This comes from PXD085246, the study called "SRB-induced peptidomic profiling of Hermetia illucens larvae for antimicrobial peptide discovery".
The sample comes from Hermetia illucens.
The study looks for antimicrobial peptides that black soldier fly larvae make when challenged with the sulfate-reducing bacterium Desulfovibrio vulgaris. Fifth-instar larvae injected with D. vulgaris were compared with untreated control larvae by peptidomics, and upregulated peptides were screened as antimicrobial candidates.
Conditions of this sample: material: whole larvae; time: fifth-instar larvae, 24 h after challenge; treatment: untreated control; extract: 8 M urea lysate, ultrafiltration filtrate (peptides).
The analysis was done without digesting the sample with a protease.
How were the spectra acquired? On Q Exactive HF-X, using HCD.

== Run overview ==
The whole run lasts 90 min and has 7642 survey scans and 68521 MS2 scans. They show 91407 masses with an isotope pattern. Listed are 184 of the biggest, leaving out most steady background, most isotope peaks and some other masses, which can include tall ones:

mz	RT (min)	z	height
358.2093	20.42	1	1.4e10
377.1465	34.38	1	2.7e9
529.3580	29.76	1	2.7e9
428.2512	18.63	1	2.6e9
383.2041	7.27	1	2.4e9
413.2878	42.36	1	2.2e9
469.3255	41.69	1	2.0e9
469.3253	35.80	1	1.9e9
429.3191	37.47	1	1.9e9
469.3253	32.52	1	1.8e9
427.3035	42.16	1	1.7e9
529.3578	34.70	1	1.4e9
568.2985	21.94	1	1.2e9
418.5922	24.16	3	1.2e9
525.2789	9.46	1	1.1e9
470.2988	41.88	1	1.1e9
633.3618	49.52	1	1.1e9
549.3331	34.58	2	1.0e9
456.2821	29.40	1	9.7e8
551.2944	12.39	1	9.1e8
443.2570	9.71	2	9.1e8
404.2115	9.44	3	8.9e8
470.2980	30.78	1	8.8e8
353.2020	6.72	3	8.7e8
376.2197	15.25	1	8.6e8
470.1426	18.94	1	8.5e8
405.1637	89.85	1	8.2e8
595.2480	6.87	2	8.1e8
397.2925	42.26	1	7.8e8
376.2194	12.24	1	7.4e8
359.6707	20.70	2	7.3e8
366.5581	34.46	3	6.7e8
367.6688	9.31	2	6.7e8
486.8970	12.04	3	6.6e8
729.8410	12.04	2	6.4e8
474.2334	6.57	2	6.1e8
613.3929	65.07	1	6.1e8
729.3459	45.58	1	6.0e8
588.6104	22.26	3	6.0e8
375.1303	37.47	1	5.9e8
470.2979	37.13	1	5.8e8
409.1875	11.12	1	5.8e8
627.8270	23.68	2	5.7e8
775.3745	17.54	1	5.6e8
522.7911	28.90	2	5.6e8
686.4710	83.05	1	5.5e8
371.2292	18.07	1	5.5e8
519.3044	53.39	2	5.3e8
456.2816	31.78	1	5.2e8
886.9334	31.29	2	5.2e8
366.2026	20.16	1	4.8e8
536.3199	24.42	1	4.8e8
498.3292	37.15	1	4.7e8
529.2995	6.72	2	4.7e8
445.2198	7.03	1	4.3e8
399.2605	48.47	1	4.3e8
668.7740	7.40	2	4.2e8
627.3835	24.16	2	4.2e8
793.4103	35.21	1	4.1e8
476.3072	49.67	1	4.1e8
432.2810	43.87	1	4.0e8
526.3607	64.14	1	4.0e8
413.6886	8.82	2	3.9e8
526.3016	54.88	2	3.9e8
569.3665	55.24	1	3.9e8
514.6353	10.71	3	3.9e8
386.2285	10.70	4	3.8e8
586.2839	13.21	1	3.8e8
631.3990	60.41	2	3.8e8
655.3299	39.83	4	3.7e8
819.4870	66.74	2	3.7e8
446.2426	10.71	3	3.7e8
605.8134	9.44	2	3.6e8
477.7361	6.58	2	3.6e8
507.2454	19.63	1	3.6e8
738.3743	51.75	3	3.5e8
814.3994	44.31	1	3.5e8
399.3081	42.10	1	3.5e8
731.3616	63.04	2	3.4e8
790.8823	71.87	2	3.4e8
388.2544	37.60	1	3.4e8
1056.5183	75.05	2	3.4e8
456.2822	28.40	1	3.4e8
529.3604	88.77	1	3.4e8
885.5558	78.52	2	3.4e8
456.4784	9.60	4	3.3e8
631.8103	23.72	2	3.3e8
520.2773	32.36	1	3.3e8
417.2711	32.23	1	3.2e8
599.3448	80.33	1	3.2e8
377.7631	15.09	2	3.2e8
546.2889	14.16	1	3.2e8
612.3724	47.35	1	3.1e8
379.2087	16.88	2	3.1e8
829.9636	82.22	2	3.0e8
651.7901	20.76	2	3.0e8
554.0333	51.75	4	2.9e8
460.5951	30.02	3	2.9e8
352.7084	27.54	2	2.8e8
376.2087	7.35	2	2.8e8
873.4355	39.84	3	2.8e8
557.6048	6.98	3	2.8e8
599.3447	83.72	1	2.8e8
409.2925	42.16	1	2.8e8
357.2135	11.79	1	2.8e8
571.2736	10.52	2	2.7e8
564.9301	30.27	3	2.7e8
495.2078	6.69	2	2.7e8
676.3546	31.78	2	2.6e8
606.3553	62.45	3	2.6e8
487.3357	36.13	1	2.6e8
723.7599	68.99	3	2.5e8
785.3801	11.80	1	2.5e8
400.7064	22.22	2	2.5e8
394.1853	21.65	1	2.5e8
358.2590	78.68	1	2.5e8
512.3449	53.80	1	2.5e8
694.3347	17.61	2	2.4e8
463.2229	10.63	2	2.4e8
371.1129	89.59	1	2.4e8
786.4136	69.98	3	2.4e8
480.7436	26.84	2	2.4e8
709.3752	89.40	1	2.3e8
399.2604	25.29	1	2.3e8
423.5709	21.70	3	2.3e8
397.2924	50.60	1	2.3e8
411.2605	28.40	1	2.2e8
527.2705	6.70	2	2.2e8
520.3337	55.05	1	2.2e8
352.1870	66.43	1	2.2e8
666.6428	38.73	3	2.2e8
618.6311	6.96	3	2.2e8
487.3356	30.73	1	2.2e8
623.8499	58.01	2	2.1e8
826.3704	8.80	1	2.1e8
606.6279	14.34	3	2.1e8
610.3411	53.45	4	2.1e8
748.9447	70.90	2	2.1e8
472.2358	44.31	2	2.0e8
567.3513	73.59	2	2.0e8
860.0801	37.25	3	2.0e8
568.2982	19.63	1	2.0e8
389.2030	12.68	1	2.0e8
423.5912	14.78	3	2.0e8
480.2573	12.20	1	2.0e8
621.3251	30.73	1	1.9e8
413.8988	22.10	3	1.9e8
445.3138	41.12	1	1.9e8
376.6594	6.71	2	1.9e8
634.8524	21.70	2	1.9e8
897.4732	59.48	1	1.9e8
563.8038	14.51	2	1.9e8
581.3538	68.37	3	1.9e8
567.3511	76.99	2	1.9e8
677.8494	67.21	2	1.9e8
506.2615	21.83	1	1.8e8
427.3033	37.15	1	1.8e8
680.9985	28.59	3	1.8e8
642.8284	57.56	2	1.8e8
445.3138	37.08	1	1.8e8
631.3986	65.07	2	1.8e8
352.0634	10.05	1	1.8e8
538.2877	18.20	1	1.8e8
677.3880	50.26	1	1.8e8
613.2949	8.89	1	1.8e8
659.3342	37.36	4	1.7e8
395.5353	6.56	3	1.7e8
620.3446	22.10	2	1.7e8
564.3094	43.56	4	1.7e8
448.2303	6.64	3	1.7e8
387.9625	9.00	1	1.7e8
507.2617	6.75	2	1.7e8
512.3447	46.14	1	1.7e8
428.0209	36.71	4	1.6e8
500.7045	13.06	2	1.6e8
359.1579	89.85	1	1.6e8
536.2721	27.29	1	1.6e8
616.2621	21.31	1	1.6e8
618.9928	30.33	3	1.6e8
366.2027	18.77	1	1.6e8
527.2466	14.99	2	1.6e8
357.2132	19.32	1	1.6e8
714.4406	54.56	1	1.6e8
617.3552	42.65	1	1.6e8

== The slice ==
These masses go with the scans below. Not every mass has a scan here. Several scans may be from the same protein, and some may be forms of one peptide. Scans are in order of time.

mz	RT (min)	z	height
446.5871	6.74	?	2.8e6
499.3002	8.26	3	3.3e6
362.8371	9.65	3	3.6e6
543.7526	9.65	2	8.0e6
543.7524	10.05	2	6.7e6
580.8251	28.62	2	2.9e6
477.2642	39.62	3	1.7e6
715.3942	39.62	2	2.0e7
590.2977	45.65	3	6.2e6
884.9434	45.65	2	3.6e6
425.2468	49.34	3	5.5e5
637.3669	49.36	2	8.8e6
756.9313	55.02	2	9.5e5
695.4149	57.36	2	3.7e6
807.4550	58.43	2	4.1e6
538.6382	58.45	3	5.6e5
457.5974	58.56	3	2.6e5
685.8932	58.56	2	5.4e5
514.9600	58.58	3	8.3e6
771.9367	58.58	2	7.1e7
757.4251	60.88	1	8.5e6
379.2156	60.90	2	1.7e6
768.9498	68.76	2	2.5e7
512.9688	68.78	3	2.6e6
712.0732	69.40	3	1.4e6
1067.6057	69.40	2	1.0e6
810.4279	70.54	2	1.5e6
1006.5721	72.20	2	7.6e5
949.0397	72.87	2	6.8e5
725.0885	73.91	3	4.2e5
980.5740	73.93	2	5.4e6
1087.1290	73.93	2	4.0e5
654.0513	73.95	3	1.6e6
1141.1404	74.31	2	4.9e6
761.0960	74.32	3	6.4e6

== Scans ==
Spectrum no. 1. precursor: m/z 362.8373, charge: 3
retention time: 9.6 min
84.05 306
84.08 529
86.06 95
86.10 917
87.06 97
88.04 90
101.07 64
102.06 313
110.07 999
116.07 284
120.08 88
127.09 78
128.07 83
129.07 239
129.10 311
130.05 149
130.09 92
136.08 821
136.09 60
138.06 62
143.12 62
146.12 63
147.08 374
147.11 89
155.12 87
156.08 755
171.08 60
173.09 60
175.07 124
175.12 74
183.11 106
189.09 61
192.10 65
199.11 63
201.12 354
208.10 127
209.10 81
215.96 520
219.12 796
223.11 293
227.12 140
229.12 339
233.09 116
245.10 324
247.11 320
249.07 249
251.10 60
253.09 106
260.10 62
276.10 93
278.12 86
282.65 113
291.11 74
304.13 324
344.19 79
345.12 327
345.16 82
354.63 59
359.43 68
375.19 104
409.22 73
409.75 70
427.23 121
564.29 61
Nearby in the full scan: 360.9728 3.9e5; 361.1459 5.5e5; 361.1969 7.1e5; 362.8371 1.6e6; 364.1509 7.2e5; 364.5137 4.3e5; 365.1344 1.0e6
Call: SSYNAHSIAH [99%]
Source protein: Cuticle protein 16.5 (HERILL_LOCUS5703, A0A7R8YRB6)
Interpreted peaks: immonium L/I = 86.10 | immonium N = 87.06 | immonium H = 110.07 | immonium Y = 136.08 | a2 = 147.08 | y1 = 156.08 | b2 = 175.07 | y2-H2O = 209.10 | y2 = 227.12 | y5²⁺ = 282.65 | y7²⁺ = 375.19 | y4-H2O = 409.22 | y4 = 427.23 | y5 = 564.29

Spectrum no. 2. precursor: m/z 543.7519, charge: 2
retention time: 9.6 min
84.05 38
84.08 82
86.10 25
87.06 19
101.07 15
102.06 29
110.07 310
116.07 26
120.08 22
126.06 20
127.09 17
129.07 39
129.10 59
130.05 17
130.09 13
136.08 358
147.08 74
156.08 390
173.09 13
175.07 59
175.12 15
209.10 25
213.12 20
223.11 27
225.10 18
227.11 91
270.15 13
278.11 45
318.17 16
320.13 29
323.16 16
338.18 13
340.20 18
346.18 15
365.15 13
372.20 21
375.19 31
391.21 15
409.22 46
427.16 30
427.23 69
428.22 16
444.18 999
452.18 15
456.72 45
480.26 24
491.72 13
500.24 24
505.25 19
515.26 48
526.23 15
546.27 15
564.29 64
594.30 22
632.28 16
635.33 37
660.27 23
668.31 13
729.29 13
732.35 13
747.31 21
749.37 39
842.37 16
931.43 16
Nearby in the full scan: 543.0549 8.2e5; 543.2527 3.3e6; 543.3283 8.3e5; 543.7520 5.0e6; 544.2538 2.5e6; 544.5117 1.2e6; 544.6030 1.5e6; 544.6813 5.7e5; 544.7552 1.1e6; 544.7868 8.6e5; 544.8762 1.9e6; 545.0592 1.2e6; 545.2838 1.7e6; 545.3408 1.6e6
Same neutral mass as scan 1, at another charge and at about the same time. Recurring here: that scan's b2, y1, y2, y4, y5 and y7²⁺.
Call: SSYNAHSIAH [99%]
Source protein: Cuticle protein 16.5 (HERILL_LOCUS5703, A0A7R8YRB6)
Interpreted peaks: immonium L/I = 86.10 | immonium N = 87.06 | immonium H = 110.07 | immonium Y = 136.08 | a2 = 147.08 | y1 = 156.08 | b2 = 175.07 | y2-H2O = 209.10 | int(HS) = 225.10 | y2 = 227.11 | int(YN) = 278.11 | y6²⁺ = 318.17 | b3-H2O = 320.13 | int(HSI) = 338.18 | y3 = 340.20 | b7-H2O²⁺ = 365.15 | y7²⁺ = 375.19 | y4-H2O = 409.22 | y4 = 427.23 | b4 = 452.18 | y8²⁺ = 456.72 | y9-NH3²⁺ = 491.72 | y9²⁺ = 500.24 | y5 = 564.29 | a6 = 632.28 | y6 = 635.33 | b6 = 660.27 | b7-H2O = 729.29 | b7 = 747.31 | y7 = 749.37 | b8-H2O = 842.37 | b9 = 931.43

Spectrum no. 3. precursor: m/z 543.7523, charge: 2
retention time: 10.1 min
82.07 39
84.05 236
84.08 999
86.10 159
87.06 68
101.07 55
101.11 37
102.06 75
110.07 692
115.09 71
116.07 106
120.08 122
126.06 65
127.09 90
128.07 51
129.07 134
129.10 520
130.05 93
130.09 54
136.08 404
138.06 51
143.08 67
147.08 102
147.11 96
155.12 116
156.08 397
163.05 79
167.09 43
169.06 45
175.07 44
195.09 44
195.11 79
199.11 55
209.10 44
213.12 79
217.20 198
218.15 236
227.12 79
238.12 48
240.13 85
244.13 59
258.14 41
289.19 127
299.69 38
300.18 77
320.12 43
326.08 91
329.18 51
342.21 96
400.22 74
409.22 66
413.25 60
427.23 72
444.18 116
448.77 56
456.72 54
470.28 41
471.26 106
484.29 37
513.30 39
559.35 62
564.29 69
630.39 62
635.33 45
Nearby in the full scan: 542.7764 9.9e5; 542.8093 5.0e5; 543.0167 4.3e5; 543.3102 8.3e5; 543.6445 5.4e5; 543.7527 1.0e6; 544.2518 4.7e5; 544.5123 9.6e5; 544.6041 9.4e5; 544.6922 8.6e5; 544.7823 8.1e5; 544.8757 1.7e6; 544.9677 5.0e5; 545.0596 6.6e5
The same neutral mass as scan 1, in a different charge state. The peaks in common include scan 1's b2, y1, y2, y4 and y5.
Call: SSYNAHSIAH [99%]
Source protein: Cuticle protein 16.5 (HERILL_LOCUS5703, A0A7R8YRB6)
Interpreted peaks: immonium L/I = 86.10 | immonium N = 87.06 | immonium H = 110.07 | immonium Y = 136.08 | a2 = 147.08 | y1 = 156.08 | b2 = 175.07 | y2-H2O = 209.10 | y2 = 227.12 | b3-H2O = 320.12 | y4-H2O = 409.22 | y4 = 427.23 | y8²⁺ = 456.72 | y5 = 564.29 | y6 = 635.33

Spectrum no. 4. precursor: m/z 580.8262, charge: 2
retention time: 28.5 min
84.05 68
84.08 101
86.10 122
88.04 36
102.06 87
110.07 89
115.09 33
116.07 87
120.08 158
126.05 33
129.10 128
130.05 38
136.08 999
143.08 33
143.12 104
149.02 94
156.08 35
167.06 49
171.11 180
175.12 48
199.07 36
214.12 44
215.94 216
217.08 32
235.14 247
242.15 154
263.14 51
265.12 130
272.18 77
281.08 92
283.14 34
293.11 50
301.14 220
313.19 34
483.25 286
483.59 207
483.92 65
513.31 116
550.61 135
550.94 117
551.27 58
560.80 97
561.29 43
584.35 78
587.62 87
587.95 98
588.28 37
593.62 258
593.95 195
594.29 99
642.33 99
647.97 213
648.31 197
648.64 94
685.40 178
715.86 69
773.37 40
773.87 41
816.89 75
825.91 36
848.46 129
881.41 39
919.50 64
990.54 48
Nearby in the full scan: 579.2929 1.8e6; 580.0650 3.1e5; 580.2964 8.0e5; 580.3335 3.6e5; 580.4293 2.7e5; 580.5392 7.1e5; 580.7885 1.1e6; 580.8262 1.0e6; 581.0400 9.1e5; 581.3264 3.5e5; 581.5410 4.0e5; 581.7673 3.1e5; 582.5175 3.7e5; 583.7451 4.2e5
Call: VAAAYTAPVAAR [99%]
Source protein: Cuticle protein 16.5 (HERILL_LOCUS5703, A0A7R8YRB6)
Interpreted peaks: immonium Y = 136.08 | a2 = 143.12 | b2 = 171.11 | y1 = 175.12 | int(AAA) = 214.12 | b3 = 242.15 | b4 = 313.19 | y5 = 513.31 | y6 = 584.35 | y7 = 685.40 | y8 = 848.46 | y9 = 919.50 | y10 = 990.54

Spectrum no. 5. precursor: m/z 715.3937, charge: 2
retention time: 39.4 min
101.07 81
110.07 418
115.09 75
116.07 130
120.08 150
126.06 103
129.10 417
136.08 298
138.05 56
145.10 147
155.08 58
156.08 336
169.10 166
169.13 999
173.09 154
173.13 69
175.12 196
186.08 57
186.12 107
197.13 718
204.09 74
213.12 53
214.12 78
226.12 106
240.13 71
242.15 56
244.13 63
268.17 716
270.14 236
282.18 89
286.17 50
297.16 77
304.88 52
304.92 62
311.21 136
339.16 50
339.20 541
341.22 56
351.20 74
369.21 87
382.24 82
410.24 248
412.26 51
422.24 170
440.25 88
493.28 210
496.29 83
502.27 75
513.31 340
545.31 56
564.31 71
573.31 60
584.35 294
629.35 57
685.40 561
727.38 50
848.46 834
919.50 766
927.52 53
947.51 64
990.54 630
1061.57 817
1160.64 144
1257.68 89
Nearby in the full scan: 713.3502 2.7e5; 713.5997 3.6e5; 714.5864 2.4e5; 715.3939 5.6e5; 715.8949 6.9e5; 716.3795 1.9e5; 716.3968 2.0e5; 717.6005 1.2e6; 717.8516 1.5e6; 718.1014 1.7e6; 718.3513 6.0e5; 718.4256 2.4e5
Compared with scan 4, the neutral mass is about 269.13 Da heavier. Recurring here: scan 4's y1, y5, y6, y7, y8, y9 and y10. Shifted by that mass: that scan's b2 to 440.25 (b5 here).
Call: TAPVAAAYTAPVAAR [99%]
Source protein: Cuticle protein 16.5 (HERILL_LOCUS5703, A0A7R8YRB6)
Interpreted peaks: immonium Y = 136.08 | a2 = 145.10 | b2-H2O = 155.08 | int(AP) = 169.10 | int(PV-CO) = 169.13 | b2 = 173.09 | y1 = 175.12 | int(PV) = 197.13 | int(AAA) = 214.12 | a3 = 242.15 | int(APV) = 268.17 | b3 = 270.14 | int(APVA) = 339.20 | a4 = 341.22 | b4-H2O = 351.20 | b4 = 369.21 | int(PVAAA) = 410.24 | a5 = 412.26 | b5-H2O = 422.24 | b5 = 440.25 | b6-H2O = 493.28 | y5-NH3 = 496.29 | y5 = 513.31 | b7-H2O = 564.31 | y6 = 584.35 | y13²⁺ = 629.35 | y7 = 685.40 | b8-H2O = 727.38 | y8 = 848.46 | y9 = 919.50 | y10 = 990.54 | y11 = 1061.57 | y12 = 1160.64 | y13 = 1257.68

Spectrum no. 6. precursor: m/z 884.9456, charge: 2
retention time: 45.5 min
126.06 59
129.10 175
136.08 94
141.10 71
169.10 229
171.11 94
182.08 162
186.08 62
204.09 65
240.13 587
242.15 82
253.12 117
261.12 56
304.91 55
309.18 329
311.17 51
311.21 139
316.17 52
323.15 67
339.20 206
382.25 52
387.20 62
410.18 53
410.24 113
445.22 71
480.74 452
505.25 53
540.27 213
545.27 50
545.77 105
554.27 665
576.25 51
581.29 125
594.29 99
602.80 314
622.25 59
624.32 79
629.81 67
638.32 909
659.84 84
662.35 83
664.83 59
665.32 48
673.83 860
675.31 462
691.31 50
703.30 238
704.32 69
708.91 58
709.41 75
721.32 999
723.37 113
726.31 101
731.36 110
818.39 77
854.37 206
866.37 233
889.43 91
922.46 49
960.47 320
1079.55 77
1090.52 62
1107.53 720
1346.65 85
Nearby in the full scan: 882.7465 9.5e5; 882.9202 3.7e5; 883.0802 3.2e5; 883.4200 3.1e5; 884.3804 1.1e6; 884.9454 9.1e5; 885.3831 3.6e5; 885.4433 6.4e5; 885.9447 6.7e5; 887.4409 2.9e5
Call: NAHSIAHSAAFPAAVAAY [99%]
Source protein: Cuticle protein 16.5 (HERILL_LOCUS5703, A0A7R8YRB6)
Interpreted peaks: immonium Y = 136.08 | int(PA-CO) = 141.10 | int(PA) = 169.10 | int(AV) = 171.11 | y1 = 182.08 | int(PAA) = 240.13 | int(AAV) = 242.15 | y2 = 253.12 | int(AFP) = 316.17 | b3 = 323.15 | int(PAAV) = 339.20 | int(AAFP) = 387.20 | b4 = 410.18 | int(PAAVA) = 410.24 | b9²⁺ = 445.22 | b10²⁺ = 480.74 | b5-H2O = 505.25 | b11-H2O²⁺ = 545.27 | b11²⁺ = 554.27 | b12²⁺ = 602.80 | b13-NH3²⁺ = 629.81 | b13²⁺ = 638.32 | y7 = 662.35 | b14-H2O²⁺ = 664.83 | b14-NH3²⁺ = 665.32 | b14²⁺ = 673.83 | b15²⁺ = 723.37 | b7 = 731.36 | b8 = 818.39 | b9 = 889.43 | b10 = 960.47 | b11-NH3 = 1090.52 | b11 = 1107.53 | b14 = 1346.65

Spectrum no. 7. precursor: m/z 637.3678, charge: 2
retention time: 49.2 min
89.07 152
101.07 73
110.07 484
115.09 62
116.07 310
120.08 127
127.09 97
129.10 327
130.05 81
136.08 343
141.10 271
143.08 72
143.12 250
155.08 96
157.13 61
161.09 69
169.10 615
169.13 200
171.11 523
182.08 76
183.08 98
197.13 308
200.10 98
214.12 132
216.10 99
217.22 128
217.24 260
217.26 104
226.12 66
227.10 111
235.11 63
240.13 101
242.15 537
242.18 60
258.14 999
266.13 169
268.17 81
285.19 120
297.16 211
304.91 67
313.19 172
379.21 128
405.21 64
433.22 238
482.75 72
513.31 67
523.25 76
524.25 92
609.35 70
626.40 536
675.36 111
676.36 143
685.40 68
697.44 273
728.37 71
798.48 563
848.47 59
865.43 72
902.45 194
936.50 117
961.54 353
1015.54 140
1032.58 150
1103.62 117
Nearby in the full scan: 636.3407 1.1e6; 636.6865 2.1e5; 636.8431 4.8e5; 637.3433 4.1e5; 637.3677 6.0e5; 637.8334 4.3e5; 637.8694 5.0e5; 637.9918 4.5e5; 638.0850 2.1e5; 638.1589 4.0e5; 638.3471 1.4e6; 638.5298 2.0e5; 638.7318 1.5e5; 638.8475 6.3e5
Against scan 4, the neutral mass is about 113.08 Da heavier. Recurring here: scan 4's b2, b3 and b4. Shifted by that mass: that scan's y5 to 626.40 (y6 here), y6 to 697.44 (y7 here), y7 to 798.48 (y8 here), y8 to 961.54 (y9 here), y9 to 1032.58 (y10 here).
Call: VAAAYTAPVAARL [99%]
Source protein: Cuticle protein 16.5 (HERILL_LOCUS5703, A0A7R8YRB6)
Interpreted peaks: immonium Y = 136.08 | a2 = 143.12 | b2 = 171.11 | int(AAA) = 214.12 | b3 = 242.15 | int(APV) = 268.17 | a4 = 285.19 | b4 = 313.19 | y6 = 626.40 | y7 = 697.44 | y8 = 798.48 | y9 = 961.54 | y10 = 1032.58 | y11 = 1103.62

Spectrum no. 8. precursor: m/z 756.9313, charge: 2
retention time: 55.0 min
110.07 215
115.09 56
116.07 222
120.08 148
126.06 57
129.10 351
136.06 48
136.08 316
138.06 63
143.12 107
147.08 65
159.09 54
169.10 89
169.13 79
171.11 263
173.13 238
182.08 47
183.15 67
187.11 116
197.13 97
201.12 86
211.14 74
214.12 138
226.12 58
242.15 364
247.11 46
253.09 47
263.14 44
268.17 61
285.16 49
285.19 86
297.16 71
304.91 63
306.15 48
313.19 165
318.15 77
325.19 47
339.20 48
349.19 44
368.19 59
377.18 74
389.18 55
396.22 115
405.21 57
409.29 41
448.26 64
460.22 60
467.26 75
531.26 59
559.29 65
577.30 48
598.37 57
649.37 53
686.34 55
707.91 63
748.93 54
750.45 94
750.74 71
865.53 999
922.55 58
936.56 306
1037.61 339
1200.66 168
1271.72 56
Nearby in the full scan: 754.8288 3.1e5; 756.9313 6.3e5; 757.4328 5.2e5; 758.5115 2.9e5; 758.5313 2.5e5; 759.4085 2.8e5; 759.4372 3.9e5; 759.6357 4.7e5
Compared with scan 7, the neutral mass is about 239.13 Da heavier. Shared peaks include scan 7's b2, b3 and b4. Shifted by that mass: that scan's y6 to 865.53 (y9 here), y7 to 936.56 (y10 here), y8 to 1037.61 (y11 here), y10 to 1271.72 (y13 here).
Call: VAAAYTAPVAARLAAP [99%]
Source protein: Cuticle protein 16.5 (HERILL_LOCUS5703, A0A7R8YRB6)
Interpreted peaks: y1 = 116.07 | immonium Y = 136.08 | a2 = 143.12 | y2-H2O = 169.10 | int(PV-CO) = 169.13 | b2 = 171.11 | y2 = 187.11 | int(PV) = 197.13 | int(AAA) = 214.12 | b3 = 242.15 | int(APV) = 268.17 | a4 = 285.19 | int(AAY) = 306.15 | b4 = 313.19 | int(APVA) = 339.20 | int(AAAY) = 377.18 | b6-H2O = 559.29 | b6 = 577.30 | y6 = 598.37 | y9 = 865.53 | y10 = 936.56 | y11 = 1037.61 | y13 = 1271.72

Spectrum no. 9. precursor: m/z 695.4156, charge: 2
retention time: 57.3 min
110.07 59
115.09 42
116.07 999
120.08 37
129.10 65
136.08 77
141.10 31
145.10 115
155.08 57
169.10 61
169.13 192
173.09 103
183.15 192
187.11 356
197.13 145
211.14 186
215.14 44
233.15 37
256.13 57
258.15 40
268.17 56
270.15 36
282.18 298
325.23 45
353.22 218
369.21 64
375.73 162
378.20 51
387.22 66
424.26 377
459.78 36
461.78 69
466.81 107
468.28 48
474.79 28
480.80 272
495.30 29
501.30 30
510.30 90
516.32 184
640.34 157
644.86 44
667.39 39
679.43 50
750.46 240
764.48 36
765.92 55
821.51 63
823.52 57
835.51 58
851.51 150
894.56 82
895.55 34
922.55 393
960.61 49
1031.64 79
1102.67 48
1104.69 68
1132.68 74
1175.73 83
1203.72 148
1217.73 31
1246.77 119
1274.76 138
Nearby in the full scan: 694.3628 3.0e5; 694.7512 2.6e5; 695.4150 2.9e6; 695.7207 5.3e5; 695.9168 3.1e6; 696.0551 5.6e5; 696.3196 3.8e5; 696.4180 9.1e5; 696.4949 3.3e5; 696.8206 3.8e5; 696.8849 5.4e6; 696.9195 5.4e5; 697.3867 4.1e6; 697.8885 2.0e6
Call: TAPVAARLAAPIAAP [99%]
Source protein: Cuticle protein 16.5 (HERILL_LOCUS5703, A0A7R8YRB6)
Interpreted peaks: y1 = 116.07 | a2 = 145.10 | b2-H2O = 155.08 | y2-H2O = 169.10 | b2 = 173.09 | y2 = 187.11 | y3 = 258.15 | int(APV) = 268.17 | b3 = 270.15 | int(API) = 282.18 | y4-H2O = 353.22 | b4 = 369.21 | b10²⁺ = 461.78 | y5 = 468.28 | int(PVAAR) = 495.30 | b11-H2O²⁺ = 501.30 | b11²⁺ = 510.30 | b7 = 667.39 | a9 = 823.52 | b9 = 851.51 | a10 = 894.56 | b10 = 922.55 | a12 = 1104.69 | b12 = 1132.68 | a13 = 1175.73 | b13 = 1203.72 | y13 = 1217.73 | a14 = 1246.77 | b14 = 1274.76

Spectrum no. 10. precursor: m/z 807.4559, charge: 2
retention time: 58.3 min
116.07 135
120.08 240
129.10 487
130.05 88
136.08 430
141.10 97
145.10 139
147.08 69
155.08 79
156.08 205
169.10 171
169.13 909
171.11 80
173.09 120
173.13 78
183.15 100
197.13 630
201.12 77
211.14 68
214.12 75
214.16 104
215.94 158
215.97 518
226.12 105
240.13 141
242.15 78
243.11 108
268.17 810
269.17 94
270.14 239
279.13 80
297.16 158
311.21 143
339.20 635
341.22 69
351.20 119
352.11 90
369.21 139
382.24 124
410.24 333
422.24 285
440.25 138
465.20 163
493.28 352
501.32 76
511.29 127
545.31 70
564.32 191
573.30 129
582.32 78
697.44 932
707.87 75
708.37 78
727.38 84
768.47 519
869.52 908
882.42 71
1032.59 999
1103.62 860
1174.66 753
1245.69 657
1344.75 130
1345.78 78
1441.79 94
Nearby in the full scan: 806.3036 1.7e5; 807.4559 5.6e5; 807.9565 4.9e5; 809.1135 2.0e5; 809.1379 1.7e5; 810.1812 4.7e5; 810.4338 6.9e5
Against scan 5, the neutral mass is about 184.12 Da heavier. The peaks in common include that scan's b2, b3, b4 and b5. Shifted by that mass: that scan's y5 to 697.44 (y7 here), y6 to 768.47 (y8 here), y7 to 869.52 (y9 here), y8 to 1032.59 (y10 here), y9 to 1103.62 (y11 here).
Call: TAPVAAAYTAPVAARLA [99%]
Source protein: Cuticle protein 16.5 (HERILL_LOCUS5703, A0A7R8YRB6)
Interpreted peaks: immonium Y = 136.08 | int(AP-CO) = 141.10 | a2 = 145.10 | b2-H2O = 155.08 | int(AP) = 169.10 | int(PV-CO) = 169.13 | int(VA) = 171.11 | b2 = 173.09 | int(PV) = 197.13 | int(AAA) = 214.12 | a3 = 242.15 | int(APV) = 268.17 | b3 = 270.14 | int(APVA) = 339.20 | a4 = 341.22 | b4-H2O = 351.20 | b4 = 369.21 | int(PVAAA) = 410.24 | b5-H2O = 422.24 | b5 = 440.25 | b6-H2O = 493.28 | y5 = 501.32 | b6 = 511.29 | b7-H2O = 564.32 | int(PVAAAY) = 573.30 | b7 = 582.32 | y7 = 697.44 | b8-H2O = 727.38 | y8 = 768.47 | y9 = 869.52 | y10 = 1032.59 | y11 = 1103.62 | y12 = 1174.66 | y13 = 1245.69

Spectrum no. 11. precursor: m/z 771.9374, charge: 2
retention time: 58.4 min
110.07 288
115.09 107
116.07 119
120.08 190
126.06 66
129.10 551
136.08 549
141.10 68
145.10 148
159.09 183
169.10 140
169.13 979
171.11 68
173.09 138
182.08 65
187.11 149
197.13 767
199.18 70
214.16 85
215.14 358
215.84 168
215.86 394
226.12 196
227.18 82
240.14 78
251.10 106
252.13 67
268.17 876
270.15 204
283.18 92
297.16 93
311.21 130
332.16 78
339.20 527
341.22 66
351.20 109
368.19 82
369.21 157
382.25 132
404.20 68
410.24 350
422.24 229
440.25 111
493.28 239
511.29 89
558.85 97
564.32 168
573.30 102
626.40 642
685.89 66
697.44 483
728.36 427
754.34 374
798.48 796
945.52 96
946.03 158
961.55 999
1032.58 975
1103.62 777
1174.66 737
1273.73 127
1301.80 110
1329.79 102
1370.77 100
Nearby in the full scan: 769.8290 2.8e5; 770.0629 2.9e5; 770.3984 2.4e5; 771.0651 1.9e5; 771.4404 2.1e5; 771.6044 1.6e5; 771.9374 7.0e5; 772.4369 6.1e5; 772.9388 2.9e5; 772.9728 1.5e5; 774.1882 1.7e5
Relative to scan 10, this peptide measures about 71.04 Da lighter. Recurring here: that scan's b2, b3, b4, b5 and b6. Shifted by that mass: scan 10's y7 to 626.40 (y6 here), y8 to 697.44 (y7 here), y9 to 798.48 (y8 here), y10 to 961.55 (y9 here), y11 to 1032.58 (y10 here).
Call: TAPVAAAYTAPVAARL [99%]
Source protein: Cuticle protein 16.5 (HERILL_LOCUS5703, A0A7R8YRB6)
Interpreted peaks: immonium Y = 136.08 | int(AP-CO) = 141.10 | a2 = 145.10 | int(AP) = 169.10 | int(PV-CO) = 169.13 | int(VA) = 171.11 | b2 = 173.09 | int(PV) = 197.13 | b3-H2O = 252.13 | int(APV) = 268.17 | b3 = 270.15 | int(APVA) = 339.20 | a4 = 341.22 | b4-H2O = 351.20 | b4 = 369.21 | int(PVAAA) = 410.24 | b5-H2O = 422.24 | b5 = 440.25 | b6-H2O = 493.28 | b6 = 511.29 | b7-H2O = 564.32 | int(PVAAAY) = 573.30 | y6 = 626.40 | y14²⁺ = 685.89 | y7 = 697.44 | y8 = 798.48 | y9 = 961.55 | y10 = 1032.58 | y11 = 1103.62 | y12 = 1174.66 | y13 = 1273.73 | y14 = 1370.77

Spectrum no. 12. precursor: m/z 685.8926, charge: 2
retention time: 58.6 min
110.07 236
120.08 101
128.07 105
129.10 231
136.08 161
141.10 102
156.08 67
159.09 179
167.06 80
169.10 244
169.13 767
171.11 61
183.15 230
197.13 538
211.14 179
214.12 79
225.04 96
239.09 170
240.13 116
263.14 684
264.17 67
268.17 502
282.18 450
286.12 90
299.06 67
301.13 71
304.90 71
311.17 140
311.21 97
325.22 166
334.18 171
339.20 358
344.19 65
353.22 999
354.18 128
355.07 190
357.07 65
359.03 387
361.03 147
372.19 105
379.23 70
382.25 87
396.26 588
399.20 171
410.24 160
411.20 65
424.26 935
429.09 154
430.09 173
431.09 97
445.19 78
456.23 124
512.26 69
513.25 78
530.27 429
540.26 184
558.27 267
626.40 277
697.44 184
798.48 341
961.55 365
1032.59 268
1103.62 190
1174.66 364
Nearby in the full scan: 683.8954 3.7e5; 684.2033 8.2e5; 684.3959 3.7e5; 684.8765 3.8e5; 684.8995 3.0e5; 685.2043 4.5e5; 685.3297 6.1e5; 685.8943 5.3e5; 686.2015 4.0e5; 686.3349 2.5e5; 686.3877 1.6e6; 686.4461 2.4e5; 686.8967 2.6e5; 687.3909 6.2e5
Relative to scan 7, the neutral mass is about 97.05 Da heavier. The peaks in common include scan 7's y6, y7, y8, y9, y10 and y11. Shifted by that mass: scan 7's b2 to 268.17 (b3 here), b3 to 339.20 (b4 here), b4 to 410.24 (b5 here).
Call: PVAAAYTAPVAARL [99%]
Source protein: Cuticle protein 16.5 (HERILL_LOCUS5703, A0A7R8YRB6)
Interpreted peaks: immonium Y = 136.08 | a2 = 169.13 | b2 = 197.13 | int(AAA) = 214.12 | b3 = 268.17 | a4 = 311.21 | b4 = 339.20 | a5 = 382.25 | b5 = 410.24 | y6 = 626.40 | y7 = 697.44 | y8 = 798.48 | y9 = 961.55 | y10 = 1032.59 | y11 = 1103.62 | y12 = 1174.66

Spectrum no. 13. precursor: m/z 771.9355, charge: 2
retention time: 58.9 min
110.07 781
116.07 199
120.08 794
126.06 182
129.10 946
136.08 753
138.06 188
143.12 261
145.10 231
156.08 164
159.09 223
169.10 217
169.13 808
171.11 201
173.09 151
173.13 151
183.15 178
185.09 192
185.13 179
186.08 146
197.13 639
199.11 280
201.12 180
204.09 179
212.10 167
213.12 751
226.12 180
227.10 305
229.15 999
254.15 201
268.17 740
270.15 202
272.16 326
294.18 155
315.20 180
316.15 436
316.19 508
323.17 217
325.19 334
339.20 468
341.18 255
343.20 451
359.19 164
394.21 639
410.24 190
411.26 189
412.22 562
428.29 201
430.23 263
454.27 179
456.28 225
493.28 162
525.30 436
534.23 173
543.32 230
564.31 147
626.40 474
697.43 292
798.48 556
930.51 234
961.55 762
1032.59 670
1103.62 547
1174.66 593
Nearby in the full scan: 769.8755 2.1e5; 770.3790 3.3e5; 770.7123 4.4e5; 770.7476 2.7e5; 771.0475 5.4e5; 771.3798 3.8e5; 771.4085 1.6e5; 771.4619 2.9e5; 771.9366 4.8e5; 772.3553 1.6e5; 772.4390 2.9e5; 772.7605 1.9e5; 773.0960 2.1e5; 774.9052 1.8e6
Same precursor as scan 11. Shared peaks include that scan's b3, y6, y7, y8, y9, y10, y11 and y12.
Call: TAPVAAAYTAPVAARL [99%]
Source protein: Cuticle protein 16.5 (HERILL_LOCUS5703, A0A7R8YRB6)
Interpreted peaks: immonium Y = 136.08 | a2 = 145.10 | b2 = 173.09 | int(APV) = 268.17 | b3 = 270.15 | int(APVA) = 339.20 | int(PVAAA) = 410.24 | b6-H2O = 493.28 | b7-H2O = 564.31 | y6 = 626.40 | y7 = 697.43 | y8 = 798.48 | y9 = 961.55 | y10 = 1032.59 | y11 = 1103.62 | y12 = 1174.66

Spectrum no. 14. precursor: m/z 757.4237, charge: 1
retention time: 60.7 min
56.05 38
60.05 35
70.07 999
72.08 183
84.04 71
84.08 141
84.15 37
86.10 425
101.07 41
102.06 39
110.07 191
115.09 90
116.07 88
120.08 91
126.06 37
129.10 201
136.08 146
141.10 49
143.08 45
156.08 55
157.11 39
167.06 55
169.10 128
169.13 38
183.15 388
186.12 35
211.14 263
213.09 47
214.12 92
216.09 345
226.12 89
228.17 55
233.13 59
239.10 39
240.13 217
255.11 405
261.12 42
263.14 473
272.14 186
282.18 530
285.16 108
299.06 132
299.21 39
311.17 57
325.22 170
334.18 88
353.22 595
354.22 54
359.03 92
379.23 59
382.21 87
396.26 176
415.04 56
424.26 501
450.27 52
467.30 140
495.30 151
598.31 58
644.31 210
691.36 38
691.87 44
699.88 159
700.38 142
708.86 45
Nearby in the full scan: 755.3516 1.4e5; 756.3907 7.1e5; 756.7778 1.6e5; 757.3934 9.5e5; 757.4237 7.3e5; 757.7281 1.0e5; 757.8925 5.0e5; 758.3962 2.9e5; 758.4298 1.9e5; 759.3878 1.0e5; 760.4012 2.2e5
Call: AAPIAAPF [90%]
Source protein: Cuticle protein 16.5 (HERILL_LOCUS5703, A0A7R8YRB6)
Interpreted peaks: immonium P = 70.07 | immonium L/I = 86.10 | a2 = 115.09 | immonium F = 120.08 | b2 = 143.08 | b3 = 240.13 | y2 = 263.14 | int(API) = 282.18 | a4 = 325.22 | y3 = 334.18 | b4 = 353.22 | a5 = 396.26 | b5 = 424.26 | int(PIAAP) = 450.27 | a6 = 467.30 | b6 = 495.30

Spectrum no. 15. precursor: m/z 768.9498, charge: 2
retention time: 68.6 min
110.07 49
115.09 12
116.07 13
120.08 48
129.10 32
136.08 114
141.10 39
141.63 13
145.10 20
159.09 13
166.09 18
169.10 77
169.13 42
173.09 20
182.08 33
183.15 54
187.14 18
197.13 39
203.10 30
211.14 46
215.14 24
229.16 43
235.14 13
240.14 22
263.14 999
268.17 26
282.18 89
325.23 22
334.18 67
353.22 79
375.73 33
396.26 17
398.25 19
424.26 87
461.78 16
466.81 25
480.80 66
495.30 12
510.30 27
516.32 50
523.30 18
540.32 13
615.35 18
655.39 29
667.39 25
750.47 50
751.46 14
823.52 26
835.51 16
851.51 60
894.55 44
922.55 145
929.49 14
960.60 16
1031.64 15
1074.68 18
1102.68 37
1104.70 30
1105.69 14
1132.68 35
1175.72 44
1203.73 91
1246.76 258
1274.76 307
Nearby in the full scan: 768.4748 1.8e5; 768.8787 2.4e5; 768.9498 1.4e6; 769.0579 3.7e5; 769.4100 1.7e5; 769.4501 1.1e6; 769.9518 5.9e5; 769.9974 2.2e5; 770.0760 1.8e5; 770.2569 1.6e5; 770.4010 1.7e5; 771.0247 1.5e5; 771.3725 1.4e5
Relative to scan 9, this peptide measures about 147.07 Da heavier. The peaks in common include scan 9's b7, b9, b10, b10²⁺, b11²⁺, b12, b13 and b14. Moved by the same mass: that scan's y1 to 263.14 (y2 here), y2 to 334.18 (y3 here), y5 to 615.35 (y6 here).
Call: TAPVAARLAAPIAAPF [99%]
Source protein: Cuticle protein 16.5 (HERILL_LOCUS5703, A0A7R8YRB6)
Interpreted peaks: immonium F = 120.08 | int(AP-CO) = 141.10 | a2 = 145.10 | y1 = 166.09 | int(AP) = 169.10 | int(PV-CO) = 169.13 | b2 = 173.09 | int(PI-CO) = 183.15 | int(PV) = 197.13 | int(PI) = 211.14 | int(AAP) = 240.14 | y2 = 263.14 | int(APV) = 268.17 | int(API) = 282.18 | y3 = 334.18 | int(LAAP) = 353.22 | int(VAAR) = 398.25 | b10²⁺ = 461.78 | int(PVAAR) = 495.30 | b11²⁺ = 510.30 | y6 = 615.35 | b7 = 667.39 | a9 = 823.52 | b9 = 851.51 | a10 = 894.55 | b10 = 922.55 | b12 = 1132.68 | a13 = 1175.72 | b13 = 1203.73 | a14 = 1246.76 | b14 = 1274.76

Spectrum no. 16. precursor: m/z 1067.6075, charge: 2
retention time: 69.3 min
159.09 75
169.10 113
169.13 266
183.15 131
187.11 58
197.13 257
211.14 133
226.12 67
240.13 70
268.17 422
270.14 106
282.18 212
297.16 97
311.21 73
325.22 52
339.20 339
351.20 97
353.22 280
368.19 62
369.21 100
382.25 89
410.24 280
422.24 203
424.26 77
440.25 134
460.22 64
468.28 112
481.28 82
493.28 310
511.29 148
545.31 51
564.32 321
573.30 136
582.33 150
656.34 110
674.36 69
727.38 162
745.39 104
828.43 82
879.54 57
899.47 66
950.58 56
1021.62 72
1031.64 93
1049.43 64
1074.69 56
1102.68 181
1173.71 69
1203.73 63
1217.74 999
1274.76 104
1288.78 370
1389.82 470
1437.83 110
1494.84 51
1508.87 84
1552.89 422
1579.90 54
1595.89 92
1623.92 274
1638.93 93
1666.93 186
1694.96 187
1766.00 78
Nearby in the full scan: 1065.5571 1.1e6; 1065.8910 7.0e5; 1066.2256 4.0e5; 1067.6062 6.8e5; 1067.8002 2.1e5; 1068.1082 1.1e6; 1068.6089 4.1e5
Against scan 10, the neutral mass is about 520.30 Da heavier. Shared peaks include scan 10's b3, b4, b5, b6 and b7. Shifted by that mass: scan 10's y5 to 1021.62 (y11 here), y7 to 1217.74 (y13 here), y8 to 1288.78 (y14 here), y9 to 1389.82 (y15 here), y10 to 1552.89 (y16 here).
Call: TAPVAAAYTAPVAARLAAPIAAP [99%]
Source protein: Cuticle protein 16.5 (HERILL_LOCUS5703, A0A7R8YRB6)
Interpreted peaks: y2-H2O = 169.10 | int(PV-CO) = 169.13 | int(PI-CO) = 183.15 | y2 = 187.11 | int(PV) = 197.13 | int(PI) = 211.14 | y3-H2O = 240.13 | int(APV) = 268.17 | b3 = 270.14 | int(API) = 282.18 | int(APVA) = 339.20 | b4-H2O = 351.20 | y4-H2O = 353.22 | b4 = 369.21 | int(PVAAA) = 410.24 | b5-H2O = 422.24 | b5 = 440.25 | y5 = 468.28 | b6-H2O = 493.28 | b6 = 511.29 | b7-H2O = 564.32 | int(PVAAAY) = 573.30 | b7 = 582.33 | b8-H2O = 727.38 | b8 = 745.39 | b9-H2O = 828.43 | y9 = 879.54 | b10-H2O = 899.47 | y10 = 950.58 | y11 = 1021.62 | y13 = 1217.74 | y14 = 1288.78 | y15 = 1389.82 | y16 = 1552.89 | b17 = 1595.89 | y17 = 1623.92 | a18 = 1638.93 | b18 = 1666.93 | y18 = 1694.96 | y19 = 1766.00

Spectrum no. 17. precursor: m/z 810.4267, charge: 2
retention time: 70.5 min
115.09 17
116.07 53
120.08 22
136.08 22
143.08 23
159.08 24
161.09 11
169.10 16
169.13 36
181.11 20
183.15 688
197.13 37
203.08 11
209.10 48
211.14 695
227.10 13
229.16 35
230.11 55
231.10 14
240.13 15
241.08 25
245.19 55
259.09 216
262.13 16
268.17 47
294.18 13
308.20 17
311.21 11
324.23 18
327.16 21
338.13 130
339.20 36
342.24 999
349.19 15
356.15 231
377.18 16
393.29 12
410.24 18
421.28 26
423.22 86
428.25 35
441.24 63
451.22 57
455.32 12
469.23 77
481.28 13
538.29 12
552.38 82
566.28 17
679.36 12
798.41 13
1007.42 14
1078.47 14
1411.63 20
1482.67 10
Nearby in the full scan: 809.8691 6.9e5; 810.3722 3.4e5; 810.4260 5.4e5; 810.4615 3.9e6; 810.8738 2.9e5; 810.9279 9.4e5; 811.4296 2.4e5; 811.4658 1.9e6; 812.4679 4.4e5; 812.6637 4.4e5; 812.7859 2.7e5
Call: SAAFPAAVAAYTAPVAAA [90%]
Source protein: Cuticle protein 16.5 (HERILL_LOCUS5703, A0A7R8YRB6)
Interpreted peaks: immonium F = 120.08 | immonium Y = 136.08 | y2-H2O = 143.08 | b2 = 159.08 | y2 = 161.09 | b3 = 230.11 | a4 = 349.19 | b4 = 377.18 | y5 = 428.25

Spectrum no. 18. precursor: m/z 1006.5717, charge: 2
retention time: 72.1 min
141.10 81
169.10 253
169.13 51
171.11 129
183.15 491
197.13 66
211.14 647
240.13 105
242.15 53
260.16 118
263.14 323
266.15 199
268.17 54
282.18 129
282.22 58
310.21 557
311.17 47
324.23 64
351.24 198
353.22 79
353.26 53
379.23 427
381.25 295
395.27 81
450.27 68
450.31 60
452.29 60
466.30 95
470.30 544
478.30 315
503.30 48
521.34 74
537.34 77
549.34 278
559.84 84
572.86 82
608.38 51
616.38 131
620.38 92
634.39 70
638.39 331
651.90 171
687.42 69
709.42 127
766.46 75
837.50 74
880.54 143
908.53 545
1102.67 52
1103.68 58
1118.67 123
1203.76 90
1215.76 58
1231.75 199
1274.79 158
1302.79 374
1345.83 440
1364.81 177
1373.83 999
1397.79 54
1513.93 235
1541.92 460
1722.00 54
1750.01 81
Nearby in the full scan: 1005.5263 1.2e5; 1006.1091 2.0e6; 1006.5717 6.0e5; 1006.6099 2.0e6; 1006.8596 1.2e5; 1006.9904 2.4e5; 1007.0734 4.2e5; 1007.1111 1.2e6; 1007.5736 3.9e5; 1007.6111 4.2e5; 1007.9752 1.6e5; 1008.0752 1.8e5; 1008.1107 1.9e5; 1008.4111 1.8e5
Call: VAAAYTAPVAARLAAPIAAPF [50%]; alternatively PLVARVM[Oxidation]AANRLAQSRRS [5%]
Source protein: Cuticle protein 16.5 (HERILL_LOCUS5703, A0A7R8YRB6), if the peptide is right
Interpreted peaks (top candidate): b2 = 171.11 | b3 = 242.15 | y2 = 263.14 | y14 = 1364.81 | b15 = 1397.79 | a19 = 1722.00 | b19 = 1750.01

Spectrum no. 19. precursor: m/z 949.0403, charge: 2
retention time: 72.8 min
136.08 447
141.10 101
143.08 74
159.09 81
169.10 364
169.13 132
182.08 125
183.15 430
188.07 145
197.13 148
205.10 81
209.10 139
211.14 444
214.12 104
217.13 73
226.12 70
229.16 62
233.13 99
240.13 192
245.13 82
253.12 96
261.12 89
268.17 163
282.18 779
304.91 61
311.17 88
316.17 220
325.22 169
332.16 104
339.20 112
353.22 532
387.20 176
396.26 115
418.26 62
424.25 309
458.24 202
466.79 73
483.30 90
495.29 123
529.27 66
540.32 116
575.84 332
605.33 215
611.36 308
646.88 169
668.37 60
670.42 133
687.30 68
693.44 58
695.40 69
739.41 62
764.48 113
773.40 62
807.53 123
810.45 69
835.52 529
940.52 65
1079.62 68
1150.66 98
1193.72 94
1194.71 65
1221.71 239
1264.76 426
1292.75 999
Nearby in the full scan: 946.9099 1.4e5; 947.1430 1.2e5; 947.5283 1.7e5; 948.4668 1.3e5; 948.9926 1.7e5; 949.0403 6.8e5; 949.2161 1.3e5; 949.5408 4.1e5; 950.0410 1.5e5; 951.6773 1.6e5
Call: ARLAAPIAAPFAAAPLAAAY [99%]
Source protein: Cuticle protein 16.5 (HERILL_LOCUS5703, A0A7R8YRB6)
Interpreted peaks: immonium Y = 136.08 | y1 = 182.08 | int(AAA) = 214.12 | int(AAP) = 240.13 | y2 = 253.12 | int(API) = 282.18 | int(AAAP) = 311.17 | int(APF) = 316.17 | int(LAAP) = 353.22 | int(AAPF) = 387.20 | int(PLAAA) = 424.25 | int(PFAAA) = 458.24 | b10²⁺ = 466.79 | b5 = 483.30 | b11²⁺ = 540.32 | b12²⁺ = 575.84 | y6 = 605.33 | b13²⁺ = 611.36 | b14²⁺ = 646.88 | b7 = 693.44 | b15²⁺ = 695.40 | b8 = 764.48 | b9 = 835.52 | precursor-NH3²⁺ = 940.52 | b11 = 1079.62 | b12 = 1150.66 | a13 = 1193.72 | b13 = 1221.71 | a14 = 1264.76 | b14 = 1292.75

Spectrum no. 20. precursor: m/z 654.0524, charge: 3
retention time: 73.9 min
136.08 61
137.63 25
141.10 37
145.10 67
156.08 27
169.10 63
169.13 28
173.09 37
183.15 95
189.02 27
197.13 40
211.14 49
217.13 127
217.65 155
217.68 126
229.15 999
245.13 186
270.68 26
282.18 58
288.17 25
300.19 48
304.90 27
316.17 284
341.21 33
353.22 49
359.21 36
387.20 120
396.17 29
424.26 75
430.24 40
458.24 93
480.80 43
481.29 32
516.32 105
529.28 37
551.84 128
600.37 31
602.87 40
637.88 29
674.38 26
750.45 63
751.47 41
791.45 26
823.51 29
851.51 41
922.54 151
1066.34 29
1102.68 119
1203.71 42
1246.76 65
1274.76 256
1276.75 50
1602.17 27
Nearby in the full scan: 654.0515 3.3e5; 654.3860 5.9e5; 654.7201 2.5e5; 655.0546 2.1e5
Compared with scan 15, the neutral mass is about 423.25 Da heavier. Recurring here: that scan's b2, b9, b10 and b14.
Call: TAPVAARLAAPIAAPFAAAPL [90%]
Source protein: Cuticle protein 16.5 (HERILL_LOCUS5703, A0A7R8YRB6)
Interpreted peaks: a2 = 145.10 | b2 = 173.09 | y2-H2O = 211.14 | y2 = 229.15 | y3-H2O = 282.18 | y3 = 300.19 | int(APF) = 316.17 | y4-H2O = 353.22 | int(AAPF) = 387.20 | int(PFAAA) = 458.24 | b14²⁺ = 637.88 | b9 = 851.51 | b10 = 922.54 | b14 = 1274.76

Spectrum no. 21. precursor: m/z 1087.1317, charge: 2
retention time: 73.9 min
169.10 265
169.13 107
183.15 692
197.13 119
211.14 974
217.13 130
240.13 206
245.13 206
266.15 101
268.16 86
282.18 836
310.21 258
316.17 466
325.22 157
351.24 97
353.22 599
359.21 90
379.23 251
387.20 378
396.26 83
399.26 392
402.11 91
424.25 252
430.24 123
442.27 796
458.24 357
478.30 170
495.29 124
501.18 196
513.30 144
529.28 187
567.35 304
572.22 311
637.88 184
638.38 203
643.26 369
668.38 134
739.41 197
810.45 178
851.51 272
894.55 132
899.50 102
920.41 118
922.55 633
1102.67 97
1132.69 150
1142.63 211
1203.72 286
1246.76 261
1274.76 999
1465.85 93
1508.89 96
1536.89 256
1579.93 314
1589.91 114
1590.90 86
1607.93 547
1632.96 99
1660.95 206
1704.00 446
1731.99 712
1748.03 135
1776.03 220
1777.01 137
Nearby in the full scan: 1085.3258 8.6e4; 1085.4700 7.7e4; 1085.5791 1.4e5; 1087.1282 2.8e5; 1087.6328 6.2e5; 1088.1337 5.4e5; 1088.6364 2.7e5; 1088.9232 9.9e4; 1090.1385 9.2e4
Relative to scan 20, the neutral mass is about 213.11 Da heavier. Shared peaks include scan 20's b9, b10, b14 and b14²⁺. Shifted by that mass: that scan's y2 to 442.27 (y5 here), y3 to 513.30 (y6 here).
Call: TAPVAARLAAPIAAPFAAAPLAAA [90%]
Source protein: Cuticle protein 16.5 (HERILL_LOCUS5703, A0A7R8YRB6)
Interpreted peaks: int(AAP) = 240.13 | int(APV) = 268.16 | int(API) = 282.18 | int(APF) = 316.17 | int(LAAP) = 353.22 | int(AAPF) = 387.20 | y5 = 442.27 | int(PFAAA) = 458.24 | y6 = 513.30 | b14²⁺ = 637.88 | b14²⁺+i = 638.38 | b9 = 851.51 | a10 = 894.55 | y10 = 899.50 | b10 = 922.55 | b12 = 1132.69 | b13 = 1203.72 | a14 = 1246.76 | b14 = 1274.76 | b17 = 1589.91 | a18 = 1632.96 | b18 = 1660.95 | a19 = 1704.00 | b19 = 1731.99

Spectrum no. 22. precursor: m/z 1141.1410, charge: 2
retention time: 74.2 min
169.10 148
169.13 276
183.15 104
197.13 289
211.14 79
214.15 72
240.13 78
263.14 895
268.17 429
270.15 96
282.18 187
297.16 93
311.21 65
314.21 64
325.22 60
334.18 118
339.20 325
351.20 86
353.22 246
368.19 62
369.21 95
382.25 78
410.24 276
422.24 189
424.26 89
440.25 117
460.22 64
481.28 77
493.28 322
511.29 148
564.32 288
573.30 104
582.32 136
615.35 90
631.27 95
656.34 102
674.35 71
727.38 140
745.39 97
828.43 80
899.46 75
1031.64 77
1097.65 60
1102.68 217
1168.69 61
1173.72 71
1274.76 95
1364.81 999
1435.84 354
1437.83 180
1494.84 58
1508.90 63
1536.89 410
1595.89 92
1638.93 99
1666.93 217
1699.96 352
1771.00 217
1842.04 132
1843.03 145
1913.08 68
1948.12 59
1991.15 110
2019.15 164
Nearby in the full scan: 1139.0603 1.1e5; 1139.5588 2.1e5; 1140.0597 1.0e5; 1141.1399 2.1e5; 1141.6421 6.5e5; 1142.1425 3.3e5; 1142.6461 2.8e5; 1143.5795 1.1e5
Relative to scan 16, this peptide measures about 147.07 Da heavier. Recurring here: scan 16's b3, b4, b5, b6, b7, b8, b17 and b18. Shifted by that mass: that scan's y2 to 334.18 (y3 here), y5 to 615.35 (y6 here), y10 to 1097.65 (y11 here), y11 to 1168.69 (y12 here), y13 to 1364.81 (y14 here).
Call: TAPVAAAYTAPVAARLAAPIAAPF [99%]
Source protein: Cuticle protein 16.5 (HERILL_LOCUS5703, A0A7R8YRB6)
Interpreted peaks: int(AP) = 169.10 | int(PV-CO) = 169.13 | int(PI-CO) = 183.15 | int(PV) = 197.13 | int(PI) = 211.14 | int(AAP) = 240.13 | y2 = 263.14 | int(APV) = 268.17 | b3 = 270.15 | int(API) = 282.18 | y3 = 334.18 | int(APVA) = 339.20 | b4-H2O = 351.20 | int(LAAP) = 353.22 | b4 = 369.21 | int(PVAAA) = 410.24 | b5-H2O = 422.24 | b5 = 440.25 | b6-H2O = 493.28 | b6 = 511.29 | b7-H2O = 564.32 | int(PVAAAY) = 573.30 | b7 = 582.32 | y6 = 615.35 | b8-H2O = 727.38 | b8 = 745.39 | b9-H2O = 828.43 | b10-H2O = 899.46 | y11 = 1097.65 | y12 = 1168.69 | y14 = 1364.81 | y15 = 1435.84 | y16 = 1536.89 | b17 = 1595.89 | a18 = 1638.93 | b18 = 1666.93 | y17 = 1699.96 | y18 = 1771.00 | y19 = 1842.04 | y20 = 1913.08 | b21 = 1948.12 | a22 = 1991.15 | b22 = 2019.15

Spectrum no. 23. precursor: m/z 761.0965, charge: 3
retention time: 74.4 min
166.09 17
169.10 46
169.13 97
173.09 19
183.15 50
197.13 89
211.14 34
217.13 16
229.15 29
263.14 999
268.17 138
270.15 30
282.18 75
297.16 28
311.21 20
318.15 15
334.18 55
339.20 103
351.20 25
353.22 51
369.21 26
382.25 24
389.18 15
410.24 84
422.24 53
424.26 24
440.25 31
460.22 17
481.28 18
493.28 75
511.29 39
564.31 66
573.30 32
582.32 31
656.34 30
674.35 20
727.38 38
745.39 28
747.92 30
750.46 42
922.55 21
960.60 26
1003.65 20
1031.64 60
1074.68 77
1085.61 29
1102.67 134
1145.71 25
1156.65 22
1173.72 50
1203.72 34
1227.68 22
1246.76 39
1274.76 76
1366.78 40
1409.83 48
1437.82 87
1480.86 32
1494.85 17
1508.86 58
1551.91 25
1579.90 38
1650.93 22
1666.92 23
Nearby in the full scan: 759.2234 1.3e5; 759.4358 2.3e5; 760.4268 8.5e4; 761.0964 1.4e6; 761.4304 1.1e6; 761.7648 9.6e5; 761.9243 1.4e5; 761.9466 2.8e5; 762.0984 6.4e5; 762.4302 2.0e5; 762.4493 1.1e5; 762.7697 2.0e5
Same neutral mass as scan 22, in a different charge state and at about the same time. Shared peaks include that scan's b4, b5, b6, b7, b8, b18, y2 and y3.
Call: TAPVAAAYTAPVAARLAAPIAAPF [90%]
Source protein: Cuticle protein 16.5 (HERILL_LOCUS5703, A0A7R8YRB6)
Interpreted peaks: y1 = 166.09 | int(AP) = 169.10 | int(PV-CO) = 169.13 | b2 = 173.09 | int(PI-CO) = 183.15 | int(PV) = 197.13 | int(PI) = 211.14 | y2 = 263.14 | int(APV) = 268.17 | b3 = 270.15 | int(API) = 282.18 | y3 = 334.18 | int(APVA) = 339.20 | b4-H2O = 351.20 | int(LAAP) = 353.22 | b4 = 369.21 | int(PVAAA) = 410.24 | b5-H2O = 422.24 | b5 = 440.25 | b6-H2O = 493.28 | b6 = 511.29 | b7-H2O = 564.31 | int(PVAAAY) = 573.30 | b7 = 582.32 | b8-H2O = 727.38 | b8 = 745.39 | b18 = 1666.92

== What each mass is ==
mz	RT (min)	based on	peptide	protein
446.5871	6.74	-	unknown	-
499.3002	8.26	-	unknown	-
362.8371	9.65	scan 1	SSYNAHSIAH	Cuticle protein 16.5 (A0A7R8YRB6)
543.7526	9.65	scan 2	SSYNAHSIAH	Cuticle protein 16.5 (A0A7R8YRB6)
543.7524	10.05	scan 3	SSYNAHSIAH	Cuticle protein 16.5 (A0A7R8YRB6)
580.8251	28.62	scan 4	VAAAYTAPVAAR	Cuticle protein 16.5 (A0A7R8YRB6)
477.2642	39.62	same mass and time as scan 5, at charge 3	TAPVAAAYTAPVAAR	Cuticle protein 16.5 (A0A7R8YRB6)
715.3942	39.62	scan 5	TAPVAAAYTAPVAAR	Cuticle protein 16.5 (A0A7R8YRB6)
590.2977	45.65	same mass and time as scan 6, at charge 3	NAHSIAHSAAFPAAVAAY	Cuticle protein 16.5 (A0A7R8YRB6)
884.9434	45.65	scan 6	NAHSIAHSAAFPAAVAAY	Cuticle protein 16.5 (A0A7R8YRB6)
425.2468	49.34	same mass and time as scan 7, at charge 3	VAAAYTAPVAARL	Cuticle protein 16.5 (A0A7R8YRB6)
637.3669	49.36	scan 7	VAAAYTAPVAARL	Cuticle protein 16.5 (A0A7R8YRB6)
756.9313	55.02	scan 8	VAAAYTAPVAARLAAP	Cuticle protein 16.5 (A0A7R8YRB6)
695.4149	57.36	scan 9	TAPVAARLAAPIAAP	Cuticle protein 16.5 (A0A7R8YRB6)
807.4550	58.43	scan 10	TAPVAAAYTAPVAARLA	Cuticle protein 16.5 (A0A7R8YRB6)
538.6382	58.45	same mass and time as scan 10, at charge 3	TAPVAAAYTAPVAARLA	Cuticle protein 16.5 (A0A7R8YRB6)
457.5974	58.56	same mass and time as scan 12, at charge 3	PVAAAYTAPVAARL	Cuticle protein 16.5 (A0A7R8YRB6)
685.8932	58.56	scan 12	PVAAAYTAPVAARL	Cuticle protein 16.5 (A0A7R8YRB6)
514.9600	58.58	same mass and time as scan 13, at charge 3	TAPVAAAYTAPVAARL	Cuticle protein 16.5 (A0A7R8YRB6)
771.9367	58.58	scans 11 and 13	TAPVAAAYTAPVAARL	Cuticle protein 16.5 (A0A7R8YRB6)
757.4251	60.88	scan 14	AAPIAAPF	Cuticle protein 16.5 (A0A7R8YRB6)
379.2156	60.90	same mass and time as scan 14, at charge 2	AAPIAAPF	Cuticle protein 16.5 (A0A7R8YRB6)
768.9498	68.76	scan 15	TAPVAARLAAPIAAPF	Cuticle protein 16.5 (A0A7R8YRB6)
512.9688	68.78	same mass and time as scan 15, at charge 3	TAPVAARLAAPIAAPF	Cuticle protein 16.5 (A0A7R8YRB6)
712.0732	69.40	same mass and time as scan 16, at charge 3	TAPVAAAYTAPVAARLAAPIAAP	Cuticle protein 16.5 (A0A7R8YRB6)
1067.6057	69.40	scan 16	TAPVAAAYTAPVAARLAAPIAAP	Cuticle protein 16.5 (A0A7R8YRB6)
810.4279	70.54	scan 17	SAAFPAAVAAYTAPVAAA	Cuticle protein 16.5 (A0A7R8YRB6)
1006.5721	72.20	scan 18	VAAAYTAPVAARLAAPIAAPF (only a guess)	Cuticle protein 16.5 (A0A7R8YRB6), if the peptide is right
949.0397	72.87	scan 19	ARLAAPIAAPFAAAPLAAAY	Cuticle protein 16.5 (A0A7R8YRB6)
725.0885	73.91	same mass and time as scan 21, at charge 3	TAPVAARLAAPIAAPFAAAPLAAA	Cuticle protein 16.5 (A0A7R8YRB6)
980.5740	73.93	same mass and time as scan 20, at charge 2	TAPVAARLAAPIAAPFAAAPL	Cuticle protein 16.5 (A0A7R8YRB6)
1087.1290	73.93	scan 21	TAPVAARLAAPIAAPFAAAPLAAA	Cuticle protein 16.5 (A0A7R8YRB6)
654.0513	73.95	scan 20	TAPVAARLAAPIAAPFAAAPL	Cuticle protein 16.5 (A0A7R8YRB6)
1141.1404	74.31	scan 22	TAPVAAAYTAPVAARLAAPIAAPF	Cuticle protein 16.5 (A0A7R8YRB6)
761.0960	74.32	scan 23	TAPVAAAYTAPVAARLAAPIAAPF	Cuticle protein 16.5 (A0A7R8YRB6)

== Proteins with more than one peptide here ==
- Scans 1, 2, 3, 4, 5, 6, 7, 8, 9, 10, 11, 12, 13, 14, 15, 16, 17, 19, 20, 21, 22 and 23: 18 peptides of Cuticle protein 16.5 (HERILL_LOCUS5703, A0A7R8YRB6). These scans cover residues 55-108 of its 129 residues. Scan 18 may belong here too.